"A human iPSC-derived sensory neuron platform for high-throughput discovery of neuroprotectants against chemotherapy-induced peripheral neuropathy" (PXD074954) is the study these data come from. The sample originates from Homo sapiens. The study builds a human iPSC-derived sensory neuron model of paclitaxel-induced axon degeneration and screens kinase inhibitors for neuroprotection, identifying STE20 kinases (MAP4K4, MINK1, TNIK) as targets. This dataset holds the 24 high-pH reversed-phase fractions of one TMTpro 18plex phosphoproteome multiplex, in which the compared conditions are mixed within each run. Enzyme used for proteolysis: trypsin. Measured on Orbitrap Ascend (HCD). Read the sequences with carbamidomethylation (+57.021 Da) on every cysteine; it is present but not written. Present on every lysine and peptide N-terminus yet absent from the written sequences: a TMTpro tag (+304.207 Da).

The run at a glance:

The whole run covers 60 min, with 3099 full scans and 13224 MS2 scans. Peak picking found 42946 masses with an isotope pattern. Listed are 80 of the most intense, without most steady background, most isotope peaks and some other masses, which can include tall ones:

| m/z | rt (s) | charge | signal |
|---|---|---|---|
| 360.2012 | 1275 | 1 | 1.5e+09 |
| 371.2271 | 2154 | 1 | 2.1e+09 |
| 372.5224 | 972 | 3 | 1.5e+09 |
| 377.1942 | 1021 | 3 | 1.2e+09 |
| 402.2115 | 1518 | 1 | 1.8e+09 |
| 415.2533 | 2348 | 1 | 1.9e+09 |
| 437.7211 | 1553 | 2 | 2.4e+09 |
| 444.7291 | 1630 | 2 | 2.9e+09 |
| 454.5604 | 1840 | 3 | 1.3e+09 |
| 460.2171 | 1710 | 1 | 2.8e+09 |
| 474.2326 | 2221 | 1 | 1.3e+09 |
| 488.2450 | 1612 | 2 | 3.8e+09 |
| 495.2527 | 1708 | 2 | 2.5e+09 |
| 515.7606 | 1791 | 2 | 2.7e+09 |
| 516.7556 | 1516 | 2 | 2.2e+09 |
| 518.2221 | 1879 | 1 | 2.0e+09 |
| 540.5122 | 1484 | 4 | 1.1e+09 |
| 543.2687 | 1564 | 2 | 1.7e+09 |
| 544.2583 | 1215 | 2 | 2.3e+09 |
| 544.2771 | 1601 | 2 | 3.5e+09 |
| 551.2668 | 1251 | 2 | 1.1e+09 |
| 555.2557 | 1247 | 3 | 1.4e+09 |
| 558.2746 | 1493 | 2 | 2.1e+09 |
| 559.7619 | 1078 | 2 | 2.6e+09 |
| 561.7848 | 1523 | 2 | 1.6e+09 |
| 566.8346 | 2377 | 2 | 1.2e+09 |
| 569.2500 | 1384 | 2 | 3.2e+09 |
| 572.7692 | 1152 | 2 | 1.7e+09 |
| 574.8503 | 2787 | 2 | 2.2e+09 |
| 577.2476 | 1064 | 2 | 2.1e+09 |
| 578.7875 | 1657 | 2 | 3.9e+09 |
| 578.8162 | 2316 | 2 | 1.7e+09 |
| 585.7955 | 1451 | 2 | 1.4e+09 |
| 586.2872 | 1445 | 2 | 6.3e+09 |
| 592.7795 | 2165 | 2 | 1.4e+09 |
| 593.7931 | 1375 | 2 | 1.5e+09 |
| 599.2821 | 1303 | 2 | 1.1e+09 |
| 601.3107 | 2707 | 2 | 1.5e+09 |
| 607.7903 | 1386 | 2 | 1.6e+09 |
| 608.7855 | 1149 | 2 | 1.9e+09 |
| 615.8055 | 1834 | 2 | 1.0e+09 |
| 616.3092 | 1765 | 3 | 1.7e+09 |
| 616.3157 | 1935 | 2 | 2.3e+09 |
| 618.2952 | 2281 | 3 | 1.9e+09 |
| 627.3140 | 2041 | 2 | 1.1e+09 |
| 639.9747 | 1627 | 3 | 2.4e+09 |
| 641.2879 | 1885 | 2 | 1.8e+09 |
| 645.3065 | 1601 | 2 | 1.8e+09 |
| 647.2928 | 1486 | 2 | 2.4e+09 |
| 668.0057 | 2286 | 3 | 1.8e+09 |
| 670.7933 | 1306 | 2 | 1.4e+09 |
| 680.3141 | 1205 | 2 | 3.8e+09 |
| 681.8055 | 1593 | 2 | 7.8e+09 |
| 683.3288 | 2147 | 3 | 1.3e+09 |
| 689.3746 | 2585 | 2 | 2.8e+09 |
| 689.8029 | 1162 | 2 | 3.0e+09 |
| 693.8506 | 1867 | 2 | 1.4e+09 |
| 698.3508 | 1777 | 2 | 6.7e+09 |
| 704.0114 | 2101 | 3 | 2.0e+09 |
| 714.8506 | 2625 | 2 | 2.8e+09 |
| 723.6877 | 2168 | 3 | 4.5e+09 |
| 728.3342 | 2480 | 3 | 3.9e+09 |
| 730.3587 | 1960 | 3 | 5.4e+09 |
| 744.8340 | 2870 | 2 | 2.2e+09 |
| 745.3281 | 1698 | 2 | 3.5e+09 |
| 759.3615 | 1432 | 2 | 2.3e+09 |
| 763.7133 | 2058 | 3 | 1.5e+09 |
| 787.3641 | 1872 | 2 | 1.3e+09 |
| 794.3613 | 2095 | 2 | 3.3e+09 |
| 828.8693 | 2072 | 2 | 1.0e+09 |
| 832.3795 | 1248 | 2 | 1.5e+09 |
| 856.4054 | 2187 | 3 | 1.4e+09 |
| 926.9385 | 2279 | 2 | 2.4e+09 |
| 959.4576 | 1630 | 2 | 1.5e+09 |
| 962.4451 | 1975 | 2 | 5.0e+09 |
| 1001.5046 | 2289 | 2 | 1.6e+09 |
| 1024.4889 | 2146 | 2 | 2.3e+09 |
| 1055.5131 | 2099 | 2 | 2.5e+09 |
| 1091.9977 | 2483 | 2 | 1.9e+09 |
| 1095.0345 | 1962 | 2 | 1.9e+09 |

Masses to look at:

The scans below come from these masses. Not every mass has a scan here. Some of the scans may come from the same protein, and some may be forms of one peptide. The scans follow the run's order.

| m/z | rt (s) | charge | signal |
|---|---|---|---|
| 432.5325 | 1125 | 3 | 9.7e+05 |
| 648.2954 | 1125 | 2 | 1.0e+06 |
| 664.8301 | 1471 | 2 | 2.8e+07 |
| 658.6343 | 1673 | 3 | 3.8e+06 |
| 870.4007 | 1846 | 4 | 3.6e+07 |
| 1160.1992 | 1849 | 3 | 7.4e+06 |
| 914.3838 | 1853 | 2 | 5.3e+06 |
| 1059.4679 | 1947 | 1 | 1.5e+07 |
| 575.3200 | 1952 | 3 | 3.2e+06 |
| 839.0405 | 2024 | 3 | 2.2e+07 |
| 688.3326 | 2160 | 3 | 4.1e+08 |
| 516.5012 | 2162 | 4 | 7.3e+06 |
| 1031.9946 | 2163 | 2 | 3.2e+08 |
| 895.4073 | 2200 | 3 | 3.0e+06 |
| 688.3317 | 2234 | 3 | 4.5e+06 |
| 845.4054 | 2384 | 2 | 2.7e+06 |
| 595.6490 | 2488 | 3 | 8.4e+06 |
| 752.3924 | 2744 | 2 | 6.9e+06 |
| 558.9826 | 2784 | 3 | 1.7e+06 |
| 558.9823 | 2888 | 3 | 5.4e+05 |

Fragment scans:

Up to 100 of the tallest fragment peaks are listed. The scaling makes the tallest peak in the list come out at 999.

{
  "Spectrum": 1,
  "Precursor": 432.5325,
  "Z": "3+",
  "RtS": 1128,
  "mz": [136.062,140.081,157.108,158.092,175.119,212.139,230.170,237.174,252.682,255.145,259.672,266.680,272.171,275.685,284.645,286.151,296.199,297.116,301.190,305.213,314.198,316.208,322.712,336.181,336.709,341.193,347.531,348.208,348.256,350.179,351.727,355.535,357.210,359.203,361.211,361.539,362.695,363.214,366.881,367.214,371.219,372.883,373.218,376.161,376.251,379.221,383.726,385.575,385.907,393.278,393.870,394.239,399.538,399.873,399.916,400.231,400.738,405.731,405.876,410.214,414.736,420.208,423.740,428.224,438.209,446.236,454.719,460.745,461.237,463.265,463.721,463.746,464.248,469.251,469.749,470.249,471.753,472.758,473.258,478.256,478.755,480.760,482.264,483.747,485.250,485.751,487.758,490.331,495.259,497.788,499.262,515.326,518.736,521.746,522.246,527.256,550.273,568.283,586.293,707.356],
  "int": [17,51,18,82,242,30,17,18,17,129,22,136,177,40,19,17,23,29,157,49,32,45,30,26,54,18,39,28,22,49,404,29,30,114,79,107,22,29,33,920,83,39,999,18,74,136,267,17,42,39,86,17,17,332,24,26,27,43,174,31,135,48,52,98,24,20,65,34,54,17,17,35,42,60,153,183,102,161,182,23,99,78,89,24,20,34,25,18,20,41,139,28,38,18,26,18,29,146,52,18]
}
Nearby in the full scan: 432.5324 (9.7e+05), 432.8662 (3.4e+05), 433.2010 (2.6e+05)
What each peak is: y1 +R = 175.119, y2 +P = 272.171, y3 +S = 359.203, b1 +A = 376.251, b2^2 +R = 266.680, b3^2 +S(+79.97) = 350.179, y1-H2O = 157.108, y1-NH3 = 158.092, y2-NH3 = 255.145, y3-H2O = 341.193, y4-H3PO4 = 428.224, y5-H3PO4 = 499.262, b2-NH3 = 515.326, b3-H3PO4^2 = 301.190, b4-H3PO4^2 = 336.709, b5-H3PO4^2 = 420.208, b6-H3PO4^2 = 463.721, a1 = 348.256, p-H3PO4^3 = 399.873, tag ion = 305.213
Potential peptides:
1. ARS(+79.97)AS(+79.97)SPR: 95%

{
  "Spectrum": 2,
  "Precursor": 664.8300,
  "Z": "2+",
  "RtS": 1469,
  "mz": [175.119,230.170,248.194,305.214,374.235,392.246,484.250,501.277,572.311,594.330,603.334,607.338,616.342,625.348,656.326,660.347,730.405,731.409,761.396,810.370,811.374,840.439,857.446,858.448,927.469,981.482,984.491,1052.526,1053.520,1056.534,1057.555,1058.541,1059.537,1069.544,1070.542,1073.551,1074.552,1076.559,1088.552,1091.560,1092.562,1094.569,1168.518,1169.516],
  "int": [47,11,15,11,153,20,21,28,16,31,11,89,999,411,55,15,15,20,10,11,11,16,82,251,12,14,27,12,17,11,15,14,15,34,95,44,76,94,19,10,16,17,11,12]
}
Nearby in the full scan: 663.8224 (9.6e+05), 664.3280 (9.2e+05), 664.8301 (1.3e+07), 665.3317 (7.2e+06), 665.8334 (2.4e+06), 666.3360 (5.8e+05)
What each peak is: y1 +R = 175.119, y4 +PTQ = 501.277, y5 +A = 572.311, y8 +PTS = 857.446, y4-NH3 = 484.250, b5-H3PO4 = 730.405, b5-H2O = 810.370, p-NH3^2 = 656.326, tag ion = 305.214
Potential peptides:
1. S(+79.97)PTSAPTQR: 90%

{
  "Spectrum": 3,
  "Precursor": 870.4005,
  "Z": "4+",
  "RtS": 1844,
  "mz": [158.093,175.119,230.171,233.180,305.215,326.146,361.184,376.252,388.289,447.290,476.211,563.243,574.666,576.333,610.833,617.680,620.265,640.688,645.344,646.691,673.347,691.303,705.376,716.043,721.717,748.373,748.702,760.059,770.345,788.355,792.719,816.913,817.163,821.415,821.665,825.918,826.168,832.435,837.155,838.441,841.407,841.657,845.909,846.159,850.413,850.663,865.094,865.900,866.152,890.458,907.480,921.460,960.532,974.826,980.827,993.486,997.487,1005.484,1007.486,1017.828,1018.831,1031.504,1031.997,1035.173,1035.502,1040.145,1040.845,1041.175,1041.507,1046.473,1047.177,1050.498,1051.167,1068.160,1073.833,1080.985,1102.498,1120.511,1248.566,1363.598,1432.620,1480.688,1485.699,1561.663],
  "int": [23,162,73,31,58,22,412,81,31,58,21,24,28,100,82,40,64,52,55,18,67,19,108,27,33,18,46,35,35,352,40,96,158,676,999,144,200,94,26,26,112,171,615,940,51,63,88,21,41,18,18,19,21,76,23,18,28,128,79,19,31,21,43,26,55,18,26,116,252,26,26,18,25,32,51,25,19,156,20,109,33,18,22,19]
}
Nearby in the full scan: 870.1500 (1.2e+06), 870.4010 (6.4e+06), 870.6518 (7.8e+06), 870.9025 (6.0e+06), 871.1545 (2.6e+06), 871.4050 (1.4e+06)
What each peak is: y1 +R = 175.119, y3 +GE = 361.184, y4 +D = 476.211, y5 +S = 563.243, y6 +G = 620.265, y7 +A = 691.303, y8 +P = 788.355, y9^2 +K = 610.833, b1 +A = 376.252, b2 +A = 447.290, b3 +E = 576.333, b4 +E = 705.376, b6 +QG = 890.458, b7 +D = 1005.484, b8 +D = 1120.511, b9 +Q = 1248.566, b10 +D = 1363.598, b13^2 +S(+79.97)EK = 1046.473, b20^3 = 1040.145, y1-NH3 = 158.093, y8-H2O = 770.345, y10-H3PO4^2 = 645.344, b8-H2O = 1102.498, b11-H3PO4 = 1432.620, b12-H3PO4 = 1561.663, b13-H3PO4^2 = 997.487, b14-H3PO4^2 = 1080.985, p-H3PO4^4 = 845.909, p-H2O^4 = 865.900, p-NH3^4 = 866.152, tag ion = 305.215, p-H3PO4^4 iso1 = 846.159
Potential peptides:
1. AAEEQGDDQDS(+79.97)EKS(+79.97)KPAGSDGER: 99%

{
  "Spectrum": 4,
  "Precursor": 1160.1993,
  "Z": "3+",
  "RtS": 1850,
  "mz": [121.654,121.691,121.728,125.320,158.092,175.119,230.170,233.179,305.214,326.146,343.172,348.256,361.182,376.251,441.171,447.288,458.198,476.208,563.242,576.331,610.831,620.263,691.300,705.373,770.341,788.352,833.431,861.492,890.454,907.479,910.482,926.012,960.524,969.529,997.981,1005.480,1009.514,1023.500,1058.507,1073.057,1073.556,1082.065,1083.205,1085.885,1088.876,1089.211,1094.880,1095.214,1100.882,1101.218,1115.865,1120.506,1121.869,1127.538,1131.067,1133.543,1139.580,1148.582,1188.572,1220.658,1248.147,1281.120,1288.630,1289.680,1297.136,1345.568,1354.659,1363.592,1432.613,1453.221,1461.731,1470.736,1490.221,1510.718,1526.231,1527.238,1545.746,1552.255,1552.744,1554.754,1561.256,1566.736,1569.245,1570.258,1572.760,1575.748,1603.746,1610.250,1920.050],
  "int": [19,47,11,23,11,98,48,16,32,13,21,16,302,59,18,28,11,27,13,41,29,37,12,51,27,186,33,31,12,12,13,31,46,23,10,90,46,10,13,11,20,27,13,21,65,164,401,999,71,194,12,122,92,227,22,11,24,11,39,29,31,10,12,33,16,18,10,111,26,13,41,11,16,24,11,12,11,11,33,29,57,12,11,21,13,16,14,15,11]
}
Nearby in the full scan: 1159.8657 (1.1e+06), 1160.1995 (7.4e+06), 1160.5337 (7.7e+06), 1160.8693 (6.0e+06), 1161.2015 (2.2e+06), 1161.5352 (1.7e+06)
The same neutral mass as scan 3, at another charge and at about the same time. Recurring here: that scan's y1, y3, y4, y5, y6, y7, y8 and y9^2.
What each peak is: y1 +R = 175.119, y3 +GE = 361.182, y4 +D = 476.208, y5 +S = 563.242, y6 +G = 620.263, y7 +A = 691.300, y8 +P = 788.352, y9 +K = 1220.658, y9^2 = 610.831, y11^2 +KS(+79.97) = 910.482, y13^2 +S(+79.97)E = 1058.507, b1 +A = 376.251, b2 +A = 447.288, b3 +E = 576.331, b4 +E = 705.373, b5 +Q = 833.431, b6 +G = 890.454, b7 +D = 1005.480, b8 +D = 1120.506, b10 +QD = 1363.592, y1-NH3 = 158.092, y3-H2O = 343.172, y4-H2O = 458.198, y8-H2O = 770.341, y10-H3PO4 = 1289.680, y11-H3PO4^2 = 861.492, y12-H3PO4^2 = 926.012, y13-H3PO4^2 = 1009.514, y16-H3PO4^2 = 1188.572, b11-H3PO4 = 1432.613, b15-H3PO4^2 = 1297.136, b20-H3PO4^2 = 1510.718, b22-H3PO4^2 = 1603.746, a1 = 348.256, p-H3PO4^3 = 1127.538, tag ion = 305.214
Potential peptides:
1. AAEEQGDDQDS(+79.97)EKS(+79.97)KPAGSDGER: 99%

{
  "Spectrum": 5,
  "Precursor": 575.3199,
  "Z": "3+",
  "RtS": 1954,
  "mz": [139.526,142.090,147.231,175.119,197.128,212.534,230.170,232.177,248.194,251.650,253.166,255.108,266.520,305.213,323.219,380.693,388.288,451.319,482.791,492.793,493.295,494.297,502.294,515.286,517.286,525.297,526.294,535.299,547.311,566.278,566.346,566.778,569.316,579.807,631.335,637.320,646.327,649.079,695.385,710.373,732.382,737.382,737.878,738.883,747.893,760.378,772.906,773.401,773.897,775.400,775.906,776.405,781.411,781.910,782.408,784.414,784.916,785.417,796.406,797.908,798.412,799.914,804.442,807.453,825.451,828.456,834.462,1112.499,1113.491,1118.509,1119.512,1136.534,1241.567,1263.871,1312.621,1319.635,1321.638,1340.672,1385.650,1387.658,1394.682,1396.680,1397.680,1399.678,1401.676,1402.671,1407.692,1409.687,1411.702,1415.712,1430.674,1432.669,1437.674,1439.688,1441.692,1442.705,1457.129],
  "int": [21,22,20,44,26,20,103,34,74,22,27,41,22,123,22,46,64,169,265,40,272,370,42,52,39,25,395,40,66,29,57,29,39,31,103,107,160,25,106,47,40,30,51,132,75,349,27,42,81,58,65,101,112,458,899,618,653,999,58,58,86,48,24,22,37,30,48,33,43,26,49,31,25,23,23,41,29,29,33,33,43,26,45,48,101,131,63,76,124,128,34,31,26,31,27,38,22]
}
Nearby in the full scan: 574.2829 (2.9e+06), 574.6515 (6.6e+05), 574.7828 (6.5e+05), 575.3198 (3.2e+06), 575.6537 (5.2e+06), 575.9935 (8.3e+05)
What each peak is: y1 +K = 451.319, y2 +D = 566.346, y3 +E = 695.385, y5^2 +LR = 482.791, y6^2 +E = 547.311, b2 +S(-18.01)Q = 502.294, b3 +E = 631.335, b4 +E = 760.378, b6^2 +LR = 515.286, b7^2 +E = 579.807, b8^2 +D = 637.320, y4-NH3 = 834.462, a4 = 732.382, p-H2O^3 = 569.316, tag ion = 305.213
Potential peptides:
1. S(-18.01)QEELREDK: 40%

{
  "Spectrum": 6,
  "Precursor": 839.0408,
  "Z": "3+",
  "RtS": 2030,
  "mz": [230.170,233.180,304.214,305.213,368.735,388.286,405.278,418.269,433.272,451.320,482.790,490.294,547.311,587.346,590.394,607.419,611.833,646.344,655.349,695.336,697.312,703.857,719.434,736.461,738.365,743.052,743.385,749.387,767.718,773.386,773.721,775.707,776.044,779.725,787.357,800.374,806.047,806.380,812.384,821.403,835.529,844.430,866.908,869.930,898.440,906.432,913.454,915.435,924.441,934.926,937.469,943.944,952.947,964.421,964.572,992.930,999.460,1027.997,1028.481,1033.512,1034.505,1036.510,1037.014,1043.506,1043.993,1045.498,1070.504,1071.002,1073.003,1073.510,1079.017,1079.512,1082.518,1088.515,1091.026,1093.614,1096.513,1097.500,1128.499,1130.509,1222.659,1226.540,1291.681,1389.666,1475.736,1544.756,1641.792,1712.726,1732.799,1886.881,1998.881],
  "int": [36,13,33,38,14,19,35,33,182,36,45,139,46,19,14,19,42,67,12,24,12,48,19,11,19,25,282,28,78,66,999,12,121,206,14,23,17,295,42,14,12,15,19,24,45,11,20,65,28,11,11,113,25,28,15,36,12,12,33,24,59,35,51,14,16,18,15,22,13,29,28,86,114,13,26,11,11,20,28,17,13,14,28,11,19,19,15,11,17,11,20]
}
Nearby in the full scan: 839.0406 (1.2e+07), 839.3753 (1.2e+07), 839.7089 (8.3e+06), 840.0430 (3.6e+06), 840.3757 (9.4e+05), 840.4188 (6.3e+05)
What each peak is: y1 +K = 451.320, y2 +R = 607.419, y2^2 = 304.214, y3 +E = 736.461, y3^2 = 368.735, y4 +V = 835.529, y4^2 = 418.269, y5 +E = 964.572, y5^2 = 482.790, y6 +E = 1093.614, y6^2 = 547.311, y7 +E = 1222.659, y7^2 = 611.833, y8 +S(+79.97) = 1389.666, y8^2 = 695.336, b1 +Q = 433.272, b2 +G = 490.294, b3 +P = 587.346, b5 +PC = 844.430, y2-NH3 = 590.394, y3-NH3 = 719.434, y8-H3PO4 = 1291.681, y8-H3PO4^2 = 646.344, y9-H3PO4^2 = 703.857, y10-H3PO4^2 = 787.357, y13-H3PO4^2 = 964.421, y14-H3PO4^2 = 992.930, b6-H3PO4 = 913.454, b7-H3PO4 = 1028.481, a1 = 405.278, p-H3PO4^3 = 806.380, tag ion = 305.213
Potential peptides:
1. QGPPCS(+79.97)DS(+79.97)EEEVERK: 99%

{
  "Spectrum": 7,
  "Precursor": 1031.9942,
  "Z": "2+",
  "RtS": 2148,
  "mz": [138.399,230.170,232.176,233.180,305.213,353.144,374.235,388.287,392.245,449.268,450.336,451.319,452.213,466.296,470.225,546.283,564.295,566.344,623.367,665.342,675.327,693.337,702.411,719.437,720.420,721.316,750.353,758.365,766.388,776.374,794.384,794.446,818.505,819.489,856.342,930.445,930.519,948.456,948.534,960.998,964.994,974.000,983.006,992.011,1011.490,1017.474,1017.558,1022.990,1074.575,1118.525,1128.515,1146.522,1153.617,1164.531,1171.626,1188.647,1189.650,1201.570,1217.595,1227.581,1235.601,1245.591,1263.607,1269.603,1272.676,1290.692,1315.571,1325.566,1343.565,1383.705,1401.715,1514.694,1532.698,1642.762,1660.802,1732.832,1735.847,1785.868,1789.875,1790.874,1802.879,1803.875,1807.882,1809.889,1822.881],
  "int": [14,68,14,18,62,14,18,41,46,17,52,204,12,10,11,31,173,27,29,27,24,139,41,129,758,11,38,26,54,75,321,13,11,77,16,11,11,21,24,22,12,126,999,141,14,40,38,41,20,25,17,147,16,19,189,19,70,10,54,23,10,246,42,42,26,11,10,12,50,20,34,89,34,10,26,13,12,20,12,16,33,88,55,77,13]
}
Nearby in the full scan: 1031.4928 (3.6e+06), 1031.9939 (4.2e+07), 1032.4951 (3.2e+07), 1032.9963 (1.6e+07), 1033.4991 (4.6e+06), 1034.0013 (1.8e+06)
What each peak is: y1 +K = 451.319, y2 +D = 566.344, y3 +G = 623.367, y4 +P = 720.420, y5 +V = 819.489, y6 +E = 948.534, y9 +PGS(+79.97) = 1269.603, y11^2 +ET = 750.353, b1 +S = 392.245, b2 +G = 449.268, b3 +D = 564.295, b4 +E = 693.337, b5 +T = 794.384, b7 +PG = 948.456, b10 +S(+79.97)EV = 1343.565, y4-H2O = 702.411, y6-H2O = 930.519, y7-H3PO4 = 1017.558, y8-H3PO4 = 1074.575, y9-H3PO4 = 1171.626, y10-H3PO4 = 1272.676, y11-H3PO4 = 1401.715, b3-H2O = 546.283, b4-H2O = 675.327, b5-H2O = 776.374, b7-H2O = 930.445, b8-H3PO4 = 1017.474, b9-H3PO4 = 1146.522, b10-H3PO4 = 1245.591, b10-H2O = 1325.566, b13-H3PO4 = 1514.694, a4 = 665.342, a5 = 766.388, a10 = 1315.571, p-H3PO4^2 = 983.006, p-H2O^2 = 1022.990, tag ion = 305.213
Potential peptides:
1. SGDETPGS(+79.97)EVPGDK: 99%

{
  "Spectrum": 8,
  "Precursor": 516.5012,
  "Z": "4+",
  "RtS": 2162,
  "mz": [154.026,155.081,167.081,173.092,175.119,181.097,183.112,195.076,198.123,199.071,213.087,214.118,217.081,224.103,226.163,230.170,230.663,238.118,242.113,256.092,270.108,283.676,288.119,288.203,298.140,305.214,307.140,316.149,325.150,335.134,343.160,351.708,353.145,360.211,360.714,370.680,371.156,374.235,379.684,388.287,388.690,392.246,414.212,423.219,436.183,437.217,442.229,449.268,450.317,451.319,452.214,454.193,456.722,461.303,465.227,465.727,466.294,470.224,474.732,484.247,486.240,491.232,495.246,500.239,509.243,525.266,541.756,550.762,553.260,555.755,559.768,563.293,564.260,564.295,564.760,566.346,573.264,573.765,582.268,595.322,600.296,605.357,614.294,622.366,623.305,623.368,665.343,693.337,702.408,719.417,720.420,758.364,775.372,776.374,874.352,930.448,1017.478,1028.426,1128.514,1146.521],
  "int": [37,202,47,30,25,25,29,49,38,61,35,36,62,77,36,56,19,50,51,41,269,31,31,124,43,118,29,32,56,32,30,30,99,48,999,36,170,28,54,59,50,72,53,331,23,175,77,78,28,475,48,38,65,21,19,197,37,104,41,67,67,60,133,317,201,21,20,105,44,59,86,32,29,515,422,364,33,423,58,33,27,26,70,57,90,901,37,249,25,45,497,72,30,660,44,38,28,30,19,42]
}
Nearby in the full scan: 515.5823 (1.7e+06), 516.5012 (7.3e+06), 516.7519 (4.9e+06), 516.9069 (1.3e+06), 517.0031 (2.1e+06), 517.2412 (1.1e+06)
Same neutral mass as scan 7, at another charge and at about the same time. A modification may sit on another residue here, which would move the fragments between the two sites. Shared peaks include that scan's b1, b2, b3, b4, y1, y2, y3 and y4.
What each peak is: y1 +K = 451.319, y1^2 = 226.163, y2 +D = 566.346, y2^2 = 283.676, y3 +G = 623.368, y4 +P = 720.420, y4^2 = 360.714, y9^2 = 595.322, b1 +S = 392.246, b2 +G = 449.268, b3 +D = 564.295, b4 +E = 693.337, b5 +T(+79.97) = 874.352, b7 +PG = 1028.426, y3-H2O = 605.357, y4-H2O = 702.408, y4-H2O^2 = 351.708, b5-H3PO4 = 776.374, b7-H3PO4 = 930.448, b8-H3PO4 = 1017.478, b9-H3PO4 = 1146.521, a4 = 665.343, int PG = 155.081, int SE-H2O = 199.071, int SE = 217.081, int PGS-H2O = 224.103, int PGS = 242.113, int PGD = 270.108, int SEV-H2O = 298.140, int SEV = 316.149, int PGSE = 371.156, int PGSEV = 470.224, tag ion = 305.214
Potential peptides:
1. SGDET(+79.97)PGSEVPGDK: 99%

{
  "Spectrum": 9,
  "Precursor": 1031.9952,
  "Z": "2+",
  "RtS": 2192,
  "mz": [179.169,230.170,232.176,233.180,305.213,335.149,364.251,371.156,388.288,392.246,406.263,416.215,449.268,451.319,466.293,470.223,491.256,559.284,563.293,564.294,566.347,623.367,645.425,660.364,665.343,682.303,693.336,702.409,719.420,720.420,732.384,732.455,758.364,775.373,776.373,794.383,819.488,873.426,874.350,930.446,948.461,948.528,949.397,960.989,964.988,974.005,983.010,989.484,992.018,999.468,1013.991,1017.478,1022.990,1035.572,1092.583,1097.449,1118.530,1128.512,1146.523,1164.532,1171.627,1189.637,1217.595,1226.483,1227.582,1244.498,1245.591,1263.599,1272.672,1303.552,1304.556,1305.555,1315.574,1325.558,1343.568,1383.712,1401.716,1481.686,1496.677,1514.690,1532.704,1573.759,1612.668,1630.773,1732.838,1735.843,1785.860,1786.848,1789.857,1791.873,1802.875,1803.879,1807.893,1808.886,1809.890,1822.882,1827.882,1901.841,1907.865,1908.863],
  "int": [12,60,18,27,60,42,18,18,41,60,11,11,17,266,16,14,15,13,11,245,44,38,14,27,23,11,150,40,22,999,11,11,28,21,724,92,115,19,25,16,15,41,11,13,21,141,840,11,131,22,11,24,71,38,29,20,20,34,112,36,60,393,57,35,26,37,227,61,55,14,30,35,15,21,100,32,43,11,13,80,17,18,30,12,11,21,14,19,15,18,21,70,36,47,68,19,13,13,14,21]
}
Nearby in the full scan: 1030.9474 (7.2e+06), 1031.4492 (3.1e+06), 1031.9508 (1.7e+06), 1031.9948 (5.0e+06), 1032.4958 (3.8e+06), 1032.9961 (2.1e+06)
The same neutral mass as scan 8, in a different charge state and at about the same time. The peaks in common include scan 8's b2, b3, b4, b5, y1, y2, y3 and y4.
What each peak is: y1 +K = 451.319, y2 +D = 566.347, y3 +G = 623.367, y4 +P = 720.420, y5 +V = 819.488, y6 +E = 948.528, y7 +S = 1035.572, y8 +G = 1092.583, y9 +P = 1189.637, b1 +S = 392.246, b2 +G = 449.268, b3 +D = 564.294, b4 +E = 693.336, b5 +T(+79.97) = 874.350, b9 = 1244.498, b10 +V = 1343.568, b13 +PGD = 1612.668, y4-H2O = 702.409, y9-H2O = 1171.627, y10-H3PO4 = 1272.672, y11-H3PO4 = 1401.716, y11-H2O = 1481.686, y13-H3PO4 = 1573.759, b5-H3PO4 = 776.373, b6-H3PO4 = 873.426, b7-H3PO4 = 930.446, b8-H3PO4 = 1017.478, b8-H2O = 1097.449, b9-H3PO4 = 1146.523, b9-H2O = 1226.483, b10-H3PO4 = 1245.591, b10-H2O = 1325.558, b13-H3PO4 = 1514.690, a1 = 364.251, a4 = 665.343, a10 = 1315.574, p-H3PO4^2 = 983.010, p-H2O^2 = 1022.990, int PGSE = 371.156, int PGSEV = 470.223, tag ion = 305.213
Potential peptides:
1. SGDET(+79.97)PGSEVPGDK: 99%

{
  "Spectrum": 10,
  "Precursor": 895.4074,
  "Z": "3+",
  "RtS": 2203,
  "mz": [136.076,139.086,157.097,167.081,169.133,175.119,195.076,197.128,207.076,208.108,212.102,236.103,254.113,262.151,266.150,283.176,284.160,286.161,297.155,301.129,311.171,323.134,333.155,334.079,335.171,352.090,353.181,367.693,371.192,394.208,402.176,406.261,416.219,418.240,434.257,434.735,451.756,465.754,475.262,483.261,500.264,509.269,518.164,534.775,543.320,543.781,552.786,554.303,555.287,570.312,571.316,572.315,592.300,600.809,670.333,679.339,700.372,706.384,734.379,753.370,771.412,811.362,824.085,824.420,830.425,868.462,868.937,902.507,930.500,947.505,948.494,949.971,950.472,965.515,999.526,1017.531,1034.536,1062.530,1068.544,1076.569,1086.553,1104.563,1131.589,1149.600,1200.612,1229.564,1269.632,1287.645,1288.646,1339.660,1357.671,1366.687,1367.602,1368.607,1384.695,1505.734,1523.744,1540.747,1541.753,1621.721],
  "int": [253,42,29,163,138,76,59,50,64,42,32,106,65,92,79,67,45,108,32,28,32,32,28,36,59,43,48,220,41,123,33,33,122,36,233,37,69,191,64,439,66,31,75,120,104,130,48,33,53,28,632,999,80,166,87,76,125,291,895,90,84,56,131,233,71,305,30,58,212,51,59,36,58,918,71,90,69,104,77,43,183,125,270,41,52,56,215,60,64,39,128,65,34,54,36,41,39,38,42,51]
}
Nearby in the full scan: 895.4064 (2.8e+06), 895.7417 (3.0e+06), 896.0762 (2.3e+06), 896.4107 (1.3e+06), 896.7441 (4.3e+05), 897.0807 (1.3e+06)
What each peak is: y1 +R = 175.119, y2 +S = 262.151, y4 +GV = 418.240, y5 +G = 475.262, y6 +P = 572.315, y7 +Q = 700.372, y8 +A = 771.412, y9 +P = 868.462, y9^2 = 434.735, y10 +P = 965.515, y10^2 = 483.261, y12 +PS(+79.97) = 1229.564, b1 +E = 434.257, b2 +H = 571.316, b2^2 = 286.161, b3 +Y = 734.379, b3^2 = 367.693, b4^2 +P = 416.219, b5 +V = 930.500, b5^2 = 465.754, b6 +S = 1017.531, b6^2 = 509.269, b7 +S = 1104.563, b7^2 = 552.786, b9 +PS = 1288.646, y6-H2O = 554.303, y6-NH3 = 555.287, y10-H2O = 947.505, y10-NH3 = 948.494, y11-H3PO4 = 1034.536, y12-H3PO4 = 1131.589, b6-H2O = 999.526, b6-H2O^2 = 500.264, b7-H2O = 1086.553, b7-H2O^2 = 543.781, b8-H2O^2 = 592.300, b10-H3PO4 = 1357.671, b10-H3PO4^2 = 679.339, b12-H3PO4 = 1621.721, b12-H3PO4^2 = 811.362, a1 = 406.261, a2 = 543.320, a3 = 706.384, a5 = 902.507, a7 = 1076.569, int GV = 157.097, int PV-CO = 169.133, int PV = 197.128, int PGG = 212.102, int PPA = 266.150, int PVS = 284.160, int PAQ = 297.155, int HY = 301.129, int PGGV = 311.171, int PSS(+79.97)-H2O = 334.079, int PSS(+79.97) = 352.090, int PVSS = 371.192, int PPAQ = 394.208, imm(Y) = 136.076
Potential peptides:
1. EHYPVSSPSS(+79.97)PS(+79.97)PPAQPGGVSR: 95%

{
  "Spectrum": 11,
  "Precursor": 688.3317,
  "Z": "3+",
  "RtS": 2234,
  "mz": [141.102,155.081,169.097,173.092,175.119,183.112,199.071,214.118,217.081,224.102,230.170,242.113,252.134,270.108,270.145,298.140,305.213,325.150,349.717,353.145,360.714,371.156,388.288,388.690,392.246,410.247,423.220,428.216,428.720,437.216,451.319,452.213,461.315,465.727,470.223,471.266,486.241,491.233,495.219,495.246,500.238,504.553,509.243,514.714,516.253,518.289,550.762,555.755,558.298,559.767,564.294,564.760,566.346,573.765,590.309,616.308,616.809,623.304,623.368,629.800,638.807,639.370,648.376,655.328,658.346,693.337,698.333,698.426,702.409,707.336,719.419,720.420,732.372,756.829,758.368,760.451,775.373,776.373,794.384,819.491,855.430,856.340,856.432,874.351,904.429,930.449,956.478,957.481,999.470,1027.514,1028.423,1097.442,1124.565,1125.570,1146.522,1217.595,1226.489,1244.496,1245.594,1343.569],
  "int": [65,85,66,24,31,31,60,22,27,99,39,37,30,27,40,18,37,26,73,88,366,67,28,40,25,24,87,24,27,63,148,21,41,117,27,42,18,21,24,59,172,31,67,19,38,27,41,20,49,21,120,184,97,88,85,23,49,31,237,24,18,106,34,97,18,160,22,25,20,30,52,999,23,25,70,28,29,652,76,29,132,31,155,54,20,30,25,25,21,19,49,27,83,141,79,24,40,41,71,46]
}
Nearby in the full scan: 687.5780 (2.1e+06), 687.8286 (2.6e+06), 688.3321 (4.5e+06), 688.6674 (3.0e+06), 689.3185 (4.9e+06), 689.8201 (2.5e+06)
The same neutral mass as scan 7, at another charge. A modification may sit on another residue here, which would move the fragments between the two sites. The peaks in common include that scan's b3, b4, b10, y1, y2, y3, y4 and y5.
What each peak is: y1 +K = 451.319, y2 +D = 566.346, y3 +G = 623.368, y4 +P = 720.420, y4^2 = 360.714, y5 +V = 819.491, y5^2 = 410.247, y7^2 +SE = 518.289, b1 +S = 392.246, b3 +GD = 564.294, b4 +E = 693.337, b5 +T(+79.97) = 874.351, b7 +PG = 1028.423, b9 +SE = 1244.496, b10 +V = 1343.569, y4-H2O = 702.409, b5-H3PO4 = 776.373, b5-H2O = 856.340, b7-H3PO4 = 930.449, b8-H2O = 1097.442, b9-H3PO4 = 1146.522, b9-H2O = 1226.489, b10-H3PO4 = 1245.594, int PG = 155.081, int SE-H2O = 199.071, int SE = 217.081, int PGS-H2O = 224.102, int PGS = 242.113, int PGD = 270.108, int PGSE = 371.156, int PGSEV = 470.223, tag ion = 305.213
Potential peptides:
1. SGDET(+79.97)PGSEVPGDK: 99%

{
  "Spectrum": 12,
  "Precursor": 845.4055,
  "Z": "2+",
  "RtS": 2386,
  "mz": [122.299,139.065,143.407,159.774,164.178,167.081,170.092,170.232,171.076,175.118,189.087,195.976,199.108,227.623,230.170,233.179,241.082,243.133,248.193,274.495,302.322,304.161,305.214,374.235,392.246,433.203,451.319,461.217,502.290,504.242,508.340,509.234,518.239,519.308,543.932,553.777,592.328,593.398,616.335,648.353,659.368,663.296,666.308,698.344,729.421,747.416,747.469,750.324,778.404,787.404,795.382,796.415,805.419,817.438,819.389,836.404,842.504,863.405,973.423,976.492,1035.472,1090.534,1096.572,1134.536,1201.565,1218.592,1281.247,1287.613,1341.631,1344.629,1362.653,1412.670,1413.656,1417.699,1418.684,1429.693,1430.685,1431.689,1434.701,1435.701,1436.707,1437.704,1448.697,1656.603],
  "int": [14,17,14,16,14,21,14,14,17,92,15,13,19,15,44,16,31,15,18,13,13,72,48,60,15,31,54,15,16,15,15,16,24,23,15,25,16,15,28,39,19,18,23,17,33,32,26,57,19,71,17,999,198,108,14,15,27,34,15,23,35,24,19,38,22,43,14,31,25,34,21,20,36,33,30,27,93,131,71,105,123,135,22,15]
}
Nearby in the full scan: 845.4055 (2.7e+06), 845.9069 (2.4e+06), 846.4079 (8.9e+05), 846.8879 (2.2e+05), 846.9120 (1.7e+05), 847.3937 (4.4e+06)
What each peak is: y1 +R = 175.118, y2 +E = 304.161, y3 +E = 433.203, y5 +TE = 663.296, y6 +S = 750.324, y7 +L = 863.405, y8 +I = 976.492, y9 +N = 1090.534, y10 +Q = 1218.592, y10-NH3 = 1201.565, b2-H3PO4 = 502.290, b3-H3PO4 = 616.335, b4-H3PO4 = 729.421, b5-H3PO4 = 842.504, b10-H3PO4 = 1417.699, p-H3PO4^2 = 796.415, p-H2O^2 = 836.404, int ST-H2O = 171.076, int ST = 189.087, tag ion = 305.214
Potential peptides:
1. S(+79.97)QNILSTEEER: 99%

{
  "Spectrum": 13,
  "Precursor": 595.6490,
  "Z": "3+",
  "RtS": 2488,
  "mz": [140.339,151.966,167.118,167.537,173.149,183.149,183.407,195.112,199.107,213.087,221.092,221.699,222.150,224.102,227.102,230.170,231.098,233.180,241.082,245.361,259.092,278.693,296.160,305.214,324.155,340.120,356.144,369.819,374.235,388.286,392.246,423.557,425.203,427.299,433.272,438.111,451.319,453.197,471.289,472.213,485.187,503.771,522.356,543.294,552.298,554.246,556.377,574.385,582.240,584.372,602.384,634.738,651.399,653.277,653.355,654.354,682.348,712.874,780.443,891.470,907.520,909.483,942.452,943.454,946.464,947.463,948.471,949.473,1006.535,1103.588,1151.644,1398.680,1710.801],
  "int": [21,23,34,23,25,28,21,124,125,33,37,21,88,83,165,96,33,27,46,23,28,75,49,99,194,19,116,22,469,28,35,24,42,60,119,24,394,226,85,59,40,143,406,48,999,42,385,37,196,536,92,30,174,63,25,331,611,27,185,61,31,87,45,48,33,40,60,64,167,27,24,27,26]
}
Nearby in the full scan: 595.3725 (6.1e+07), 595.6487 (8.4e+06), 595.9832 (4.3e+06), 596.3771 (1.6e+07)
What each peak is: y1 +K = 451.319, y2 +A = 522.356, y3 +E = 651.399, y4 +E = 780.443, y5 +E = 909.483, y6 +P = 1006.535, y6^2 = 503.771, y7 +P = 1103.588, y7^2 = 552.298, b1 +S(+79.97) = 472.213, b3 +PL = 682.348, y5-H2O = 891.470, y7-H2O^2 = 543.294, b2-H3PO4 = 471.289, b3-H3PO4 = 584.372, b6-H3PO4 = 907.520, a3 = 654.354, int PP-CO = 167.118, int PP = 195.112, int PE-CO = 199.107, int PE = 227.102, int EE-CO = 231.098, int EE-H2O = 241.082, int EE = 259.092, int PPE = 324.155, int PEE = 356.144, int PPEE = 453.197, int PEEE = 485.187, int PPEEE = 582.240, int PPEEEA = 653.277, tag ion = 305.214
Potential peptides:
1. S(+79.97)PLPPEEEAK: 99%

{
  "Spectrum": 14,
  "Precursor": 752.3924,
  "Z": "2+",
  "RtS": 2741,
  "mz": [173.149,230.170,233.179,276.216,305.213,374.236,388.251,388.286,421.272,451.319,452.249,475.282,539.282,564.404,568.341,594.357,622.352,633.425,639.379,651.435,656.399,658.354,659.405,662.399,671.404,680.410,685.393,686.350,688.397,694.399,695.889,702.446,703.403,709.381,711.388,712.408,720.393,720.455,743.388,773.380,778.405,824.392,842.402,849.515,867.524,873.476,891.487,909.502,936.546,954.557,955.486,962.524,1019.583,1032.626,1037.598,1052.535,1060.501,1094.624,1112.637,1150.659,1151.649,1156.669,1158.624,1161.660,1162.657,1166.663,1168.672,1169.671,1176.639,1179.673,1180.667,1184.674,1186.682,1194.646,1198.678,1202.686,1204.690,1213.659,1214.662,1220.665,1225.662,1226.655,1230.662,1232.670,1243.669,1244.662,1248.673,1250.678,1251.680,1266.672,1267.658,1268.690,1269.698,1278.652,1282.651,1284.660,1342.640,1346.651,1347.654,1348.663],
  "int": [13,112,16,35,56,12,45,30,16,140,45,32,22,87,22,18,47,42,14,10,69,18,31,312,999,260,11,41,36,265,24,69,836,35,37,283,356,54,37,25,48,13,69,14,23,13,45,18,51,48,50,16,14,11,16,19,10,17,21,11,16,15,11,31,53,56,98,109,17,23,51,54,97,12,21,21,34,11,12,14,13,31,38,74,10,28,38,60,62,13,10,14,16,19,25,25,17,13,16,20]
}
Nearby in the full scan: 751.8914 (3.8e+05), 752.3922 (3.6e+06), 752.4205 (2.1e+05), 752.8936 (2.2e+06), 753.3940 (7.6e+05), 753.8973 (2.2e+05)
What each peak is: y1 +K = 451.319, y2 +L = 564.404, y6 = 1052.535, b1 +M(+15.99) = 452.249, b2 +S = 539.282, b3 +F = 686.350, b4 +S = 773.380, y3-H3PO4 = 633.425, y4-H3PO4 = 720.455, y5-H3PO4 = 867.524, y6-H3PO4 = 954.557, b2-CH4SO = 475.282, b3-CH4SO = 622.352, b4-CH4SO = 709.381, b5-H3PO4 = 842.402, b6-H3PO4 = 955.486, a3 = 658.354, p-H3PO4^2 = 703.403, p-CH4SO^2 = 720.393, p-H2O^2 = 743.388, tag ion = 305.213
Potential peptides:
1. M(+15.99)SFSS(+79.97)LK: 85%
2. M(+15.99)SFS(+79.97)SLK: 10%

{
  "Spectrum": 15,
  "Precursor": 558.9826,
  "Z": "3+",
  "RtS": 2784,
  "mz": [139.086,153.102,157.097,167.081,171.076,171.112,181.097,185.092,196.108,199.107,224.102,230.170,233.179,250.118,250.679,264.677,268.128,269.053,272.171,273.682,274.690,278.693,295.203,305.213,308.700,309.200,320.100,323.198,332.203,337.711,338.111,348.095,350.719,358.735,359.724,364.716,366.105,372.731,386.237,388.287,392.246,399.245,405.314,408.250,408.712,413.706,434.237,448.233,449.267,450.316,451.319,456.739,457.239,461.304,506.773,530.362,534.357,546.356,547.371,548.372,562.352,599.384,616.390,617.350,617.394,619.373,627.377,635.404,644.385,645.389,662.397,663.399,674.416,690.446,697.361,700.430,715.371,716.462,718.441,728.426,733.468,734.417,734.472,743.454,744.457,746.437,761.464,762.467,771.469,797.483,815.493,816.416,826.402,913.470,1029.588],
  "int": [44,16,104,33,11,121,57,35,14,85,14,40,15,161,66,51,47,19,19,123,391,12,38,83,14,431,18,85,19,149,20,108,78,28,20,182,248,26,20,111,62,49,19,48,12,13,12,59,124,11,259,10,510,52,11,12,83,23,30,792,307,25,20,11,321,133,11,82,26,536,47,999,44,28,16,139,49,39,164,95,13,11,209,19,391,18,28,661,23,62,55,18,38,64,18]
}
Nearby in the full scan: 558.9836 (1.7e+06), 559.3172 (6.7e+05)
What each peak is: y1 +K = 451.319, y2 +P = 548.372, y2^2 = 274.690, y3 +S(+79.97) = 715.371, y4 +T = 816.416, y4^2 = 408.712, y5 +P = 913.470, y5^2 = 457.239, y6^2 +V = 506.773, b1 +S = 392.246, b2 +G = 449.267, b3 +L = 562.352, b4 +T = 663.399, b5 +V = 762.467, y2-H2O = 530.362, y3-H3PO4 = 617.394, y3-H2O = 697.361, y3-H3PO4^2 = 309.200, y4-H3PO4 = 718.441, y4-H3PO4^2 = 359.724, y5-H3PO4 = 815.493, y5-H3PO4^2 = 408.250, y5-H2O^2 = 448.233, b4-H2O = 645.389, b5-H2O = 744.457, b8-H3PO4 = 1029.588, a3 = 534.357, a4 = 635.404, a5 = 734.472, int GL = 171.112, int PT-H2O = 181.097, int PT = 199.107, int TS(+79.97) = 269.053, int PTS(+79.97)-H2O = 348.095, int PTS(+79.97) = 366.105, tag ion = 305.213
Potential peptides:
1. SGLTVPTS(+79.97)PK: 99%

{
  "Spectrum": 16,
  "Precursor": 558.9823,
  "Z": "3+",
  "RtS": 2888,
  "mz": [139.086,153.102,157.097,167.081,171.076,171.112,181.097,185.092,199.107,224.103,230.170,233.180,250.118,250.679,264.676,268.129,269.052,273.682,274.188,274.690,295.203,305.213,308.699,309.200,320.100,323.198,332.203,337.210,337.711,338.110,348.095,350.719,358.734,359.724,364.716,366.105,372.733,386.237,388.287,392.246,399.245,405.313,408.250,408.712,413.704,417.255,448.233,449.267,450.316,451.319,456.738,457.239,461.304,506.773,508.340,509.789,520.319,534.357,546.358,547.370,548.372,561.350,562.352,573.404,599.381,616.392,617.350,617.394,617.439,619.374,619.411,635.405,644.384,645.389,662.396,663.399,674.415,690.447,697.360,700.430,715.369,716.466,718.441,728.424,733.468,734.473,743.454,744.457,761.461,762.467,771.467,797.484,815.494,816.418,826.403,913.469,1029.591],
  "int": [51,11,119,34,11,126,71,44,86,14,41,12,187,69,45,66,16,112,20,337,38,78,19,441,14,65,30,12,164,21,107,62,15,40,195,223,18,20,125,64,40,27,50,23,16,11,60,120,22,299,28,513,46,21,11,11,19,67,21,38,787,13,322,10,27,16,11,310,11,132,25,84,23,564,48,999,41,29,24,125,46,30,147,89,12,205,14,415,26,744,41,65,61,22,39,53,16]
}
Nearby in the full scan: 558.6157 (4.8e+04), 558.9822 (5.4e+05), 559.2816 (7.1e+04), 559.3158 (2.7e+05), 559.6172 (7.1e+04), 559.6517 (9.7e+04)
The same precursor as scan 15, but 2 min later. The peaks in common include scan 15's y2, y2^2, y3, y4, y4^2, y5, y5^2 and y6^2.
What each peak is: y1 +K = 451.319, y2 +P = 548.372, y2^2 = 274.690, y3 +S(+79.97) = 715.369, y4 +T = 816.418, y4^2 = 408.712, y5 +P = 913.469, y5^2 = 457.239, y6^2 +V = 506.773, b1 +S = 392.246, b2 +G = 449.267, b3 +L = 562.352, b4 +T = 663.399, b5 +V = 762.467, y3-H3PO4 = 617.394, y3-H2O = 697.360, y3-H3PO4^2 = 309.200, y4-H3PO4 = 718.441, y4-H3PO4^2 = 359.724, y5-H3PO4 = 815.494, y5-H3PO4^2 = 408.250, y5-H2O^2 = 448.233, b4-H2O = 645.389, b5-H2O = 744.457, b8-H3PO4 = 1029.591, a3 = 534.357, a4 = 635.405, a5 = 734.473, int GL = 171.112, int PT-H2O = 181.097, int PT = 199.107, int TS(+79.97) = 269.052, int PTS(+79.97)-H2O = 348.095, int PTS(+79.97) = 366.105, tag ion = 305.213
Potential peptides:
1. SGLTVPTS(+79.97)PK: 99%

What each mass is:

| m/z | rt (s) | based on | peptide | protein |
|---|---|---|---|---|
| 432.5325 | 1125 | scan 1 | ARS(+79.97)AS(+79.97)SPR | ANKRD17 |
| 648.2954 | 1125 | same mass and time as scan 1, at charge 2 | ARS(+79.97)AS(+79.97)SPR | ANKRD17 |
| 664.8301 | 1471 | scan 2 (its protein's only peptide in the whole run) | S(+79.97)PTSAPTQR | TNS2 (rests on one peptide) |
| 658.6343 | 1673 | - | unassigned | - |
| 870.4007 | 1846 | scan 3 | AAEEQGDDQDS(+79.97)EKS(+79.97)KPAGSDGER | HNRNPUL2 |
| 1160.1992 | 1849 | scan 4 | AAEEQGDDQDS(+79.97)EKS(+79.97)KPAGSDGER | HNRNPUL2 |
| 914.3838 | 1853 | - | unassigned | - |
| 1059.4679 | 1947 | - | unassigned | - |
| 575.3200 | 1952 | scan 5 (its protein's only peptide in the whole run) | S(-18.01)QEELREDK (only a guess) | AFDN, if the peptide is right (rests on one peptide) |
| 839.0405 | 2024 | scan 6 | QGPPCS(+79.97)DS(+79.97)EEEVERK | RRP8 |
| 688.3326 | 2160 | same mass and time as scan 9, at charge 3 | SGDET(+79.97)PGSEVPGDK | HNRNPUL2 |
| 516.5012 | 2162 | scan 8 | SGDET(+79.97)PGSEVPGDK | HNRNPUL2 |
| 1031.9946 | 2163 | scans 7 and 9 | SGDETPGS(+79.97)EVPGDK | HNRNPUL2 |
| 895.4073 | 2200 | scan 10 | EHYPVSSPSS(+79.97)PS(+79.97)PPAQPGGVSR | ANKRD17 |
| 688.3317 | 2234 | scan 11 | SGDET(+79.97)PGSEVPGDK | HNRNPUL2 |
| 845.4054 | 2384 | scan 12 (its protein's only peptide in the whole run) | S(+79.97)QNILSTEEER | SLC18B1 (rests on one peptide) |
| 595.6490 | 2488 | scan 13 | S(+79.97)PLPPEEEAK | HNRNPUL2 |
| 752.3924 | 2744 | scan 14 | M(+15.99)SFSS(+79.97)LK (site uncertain) | NF2 |
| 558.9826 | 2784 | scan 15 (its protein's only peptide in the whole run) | SGLTVPTS(+79.97)PK | PDCD4 (rests on one peptide) |
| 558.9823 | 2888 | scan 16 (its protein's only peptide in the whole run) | SGLTVPTS(+79.97)PK | PDCD4 (rests on one peptide) |

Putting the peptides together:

- Scans 1 and 10: 2 peptides of Ankyrin repeat domain-containing protein 17 (ANKRD17, O75179). These scans cover residues 45-52 and 2036-2057 of its 2603 residues.
- Scans 3, 4, 7, 8, 9, 11 and 13: 3 peptides of Heterogeneous nuclear ribonucleoprotein U-like protein 2 (HNRNPUL2, Q1KMD3). These scans cover residues 161-197 and 228-237 of its 747 residues.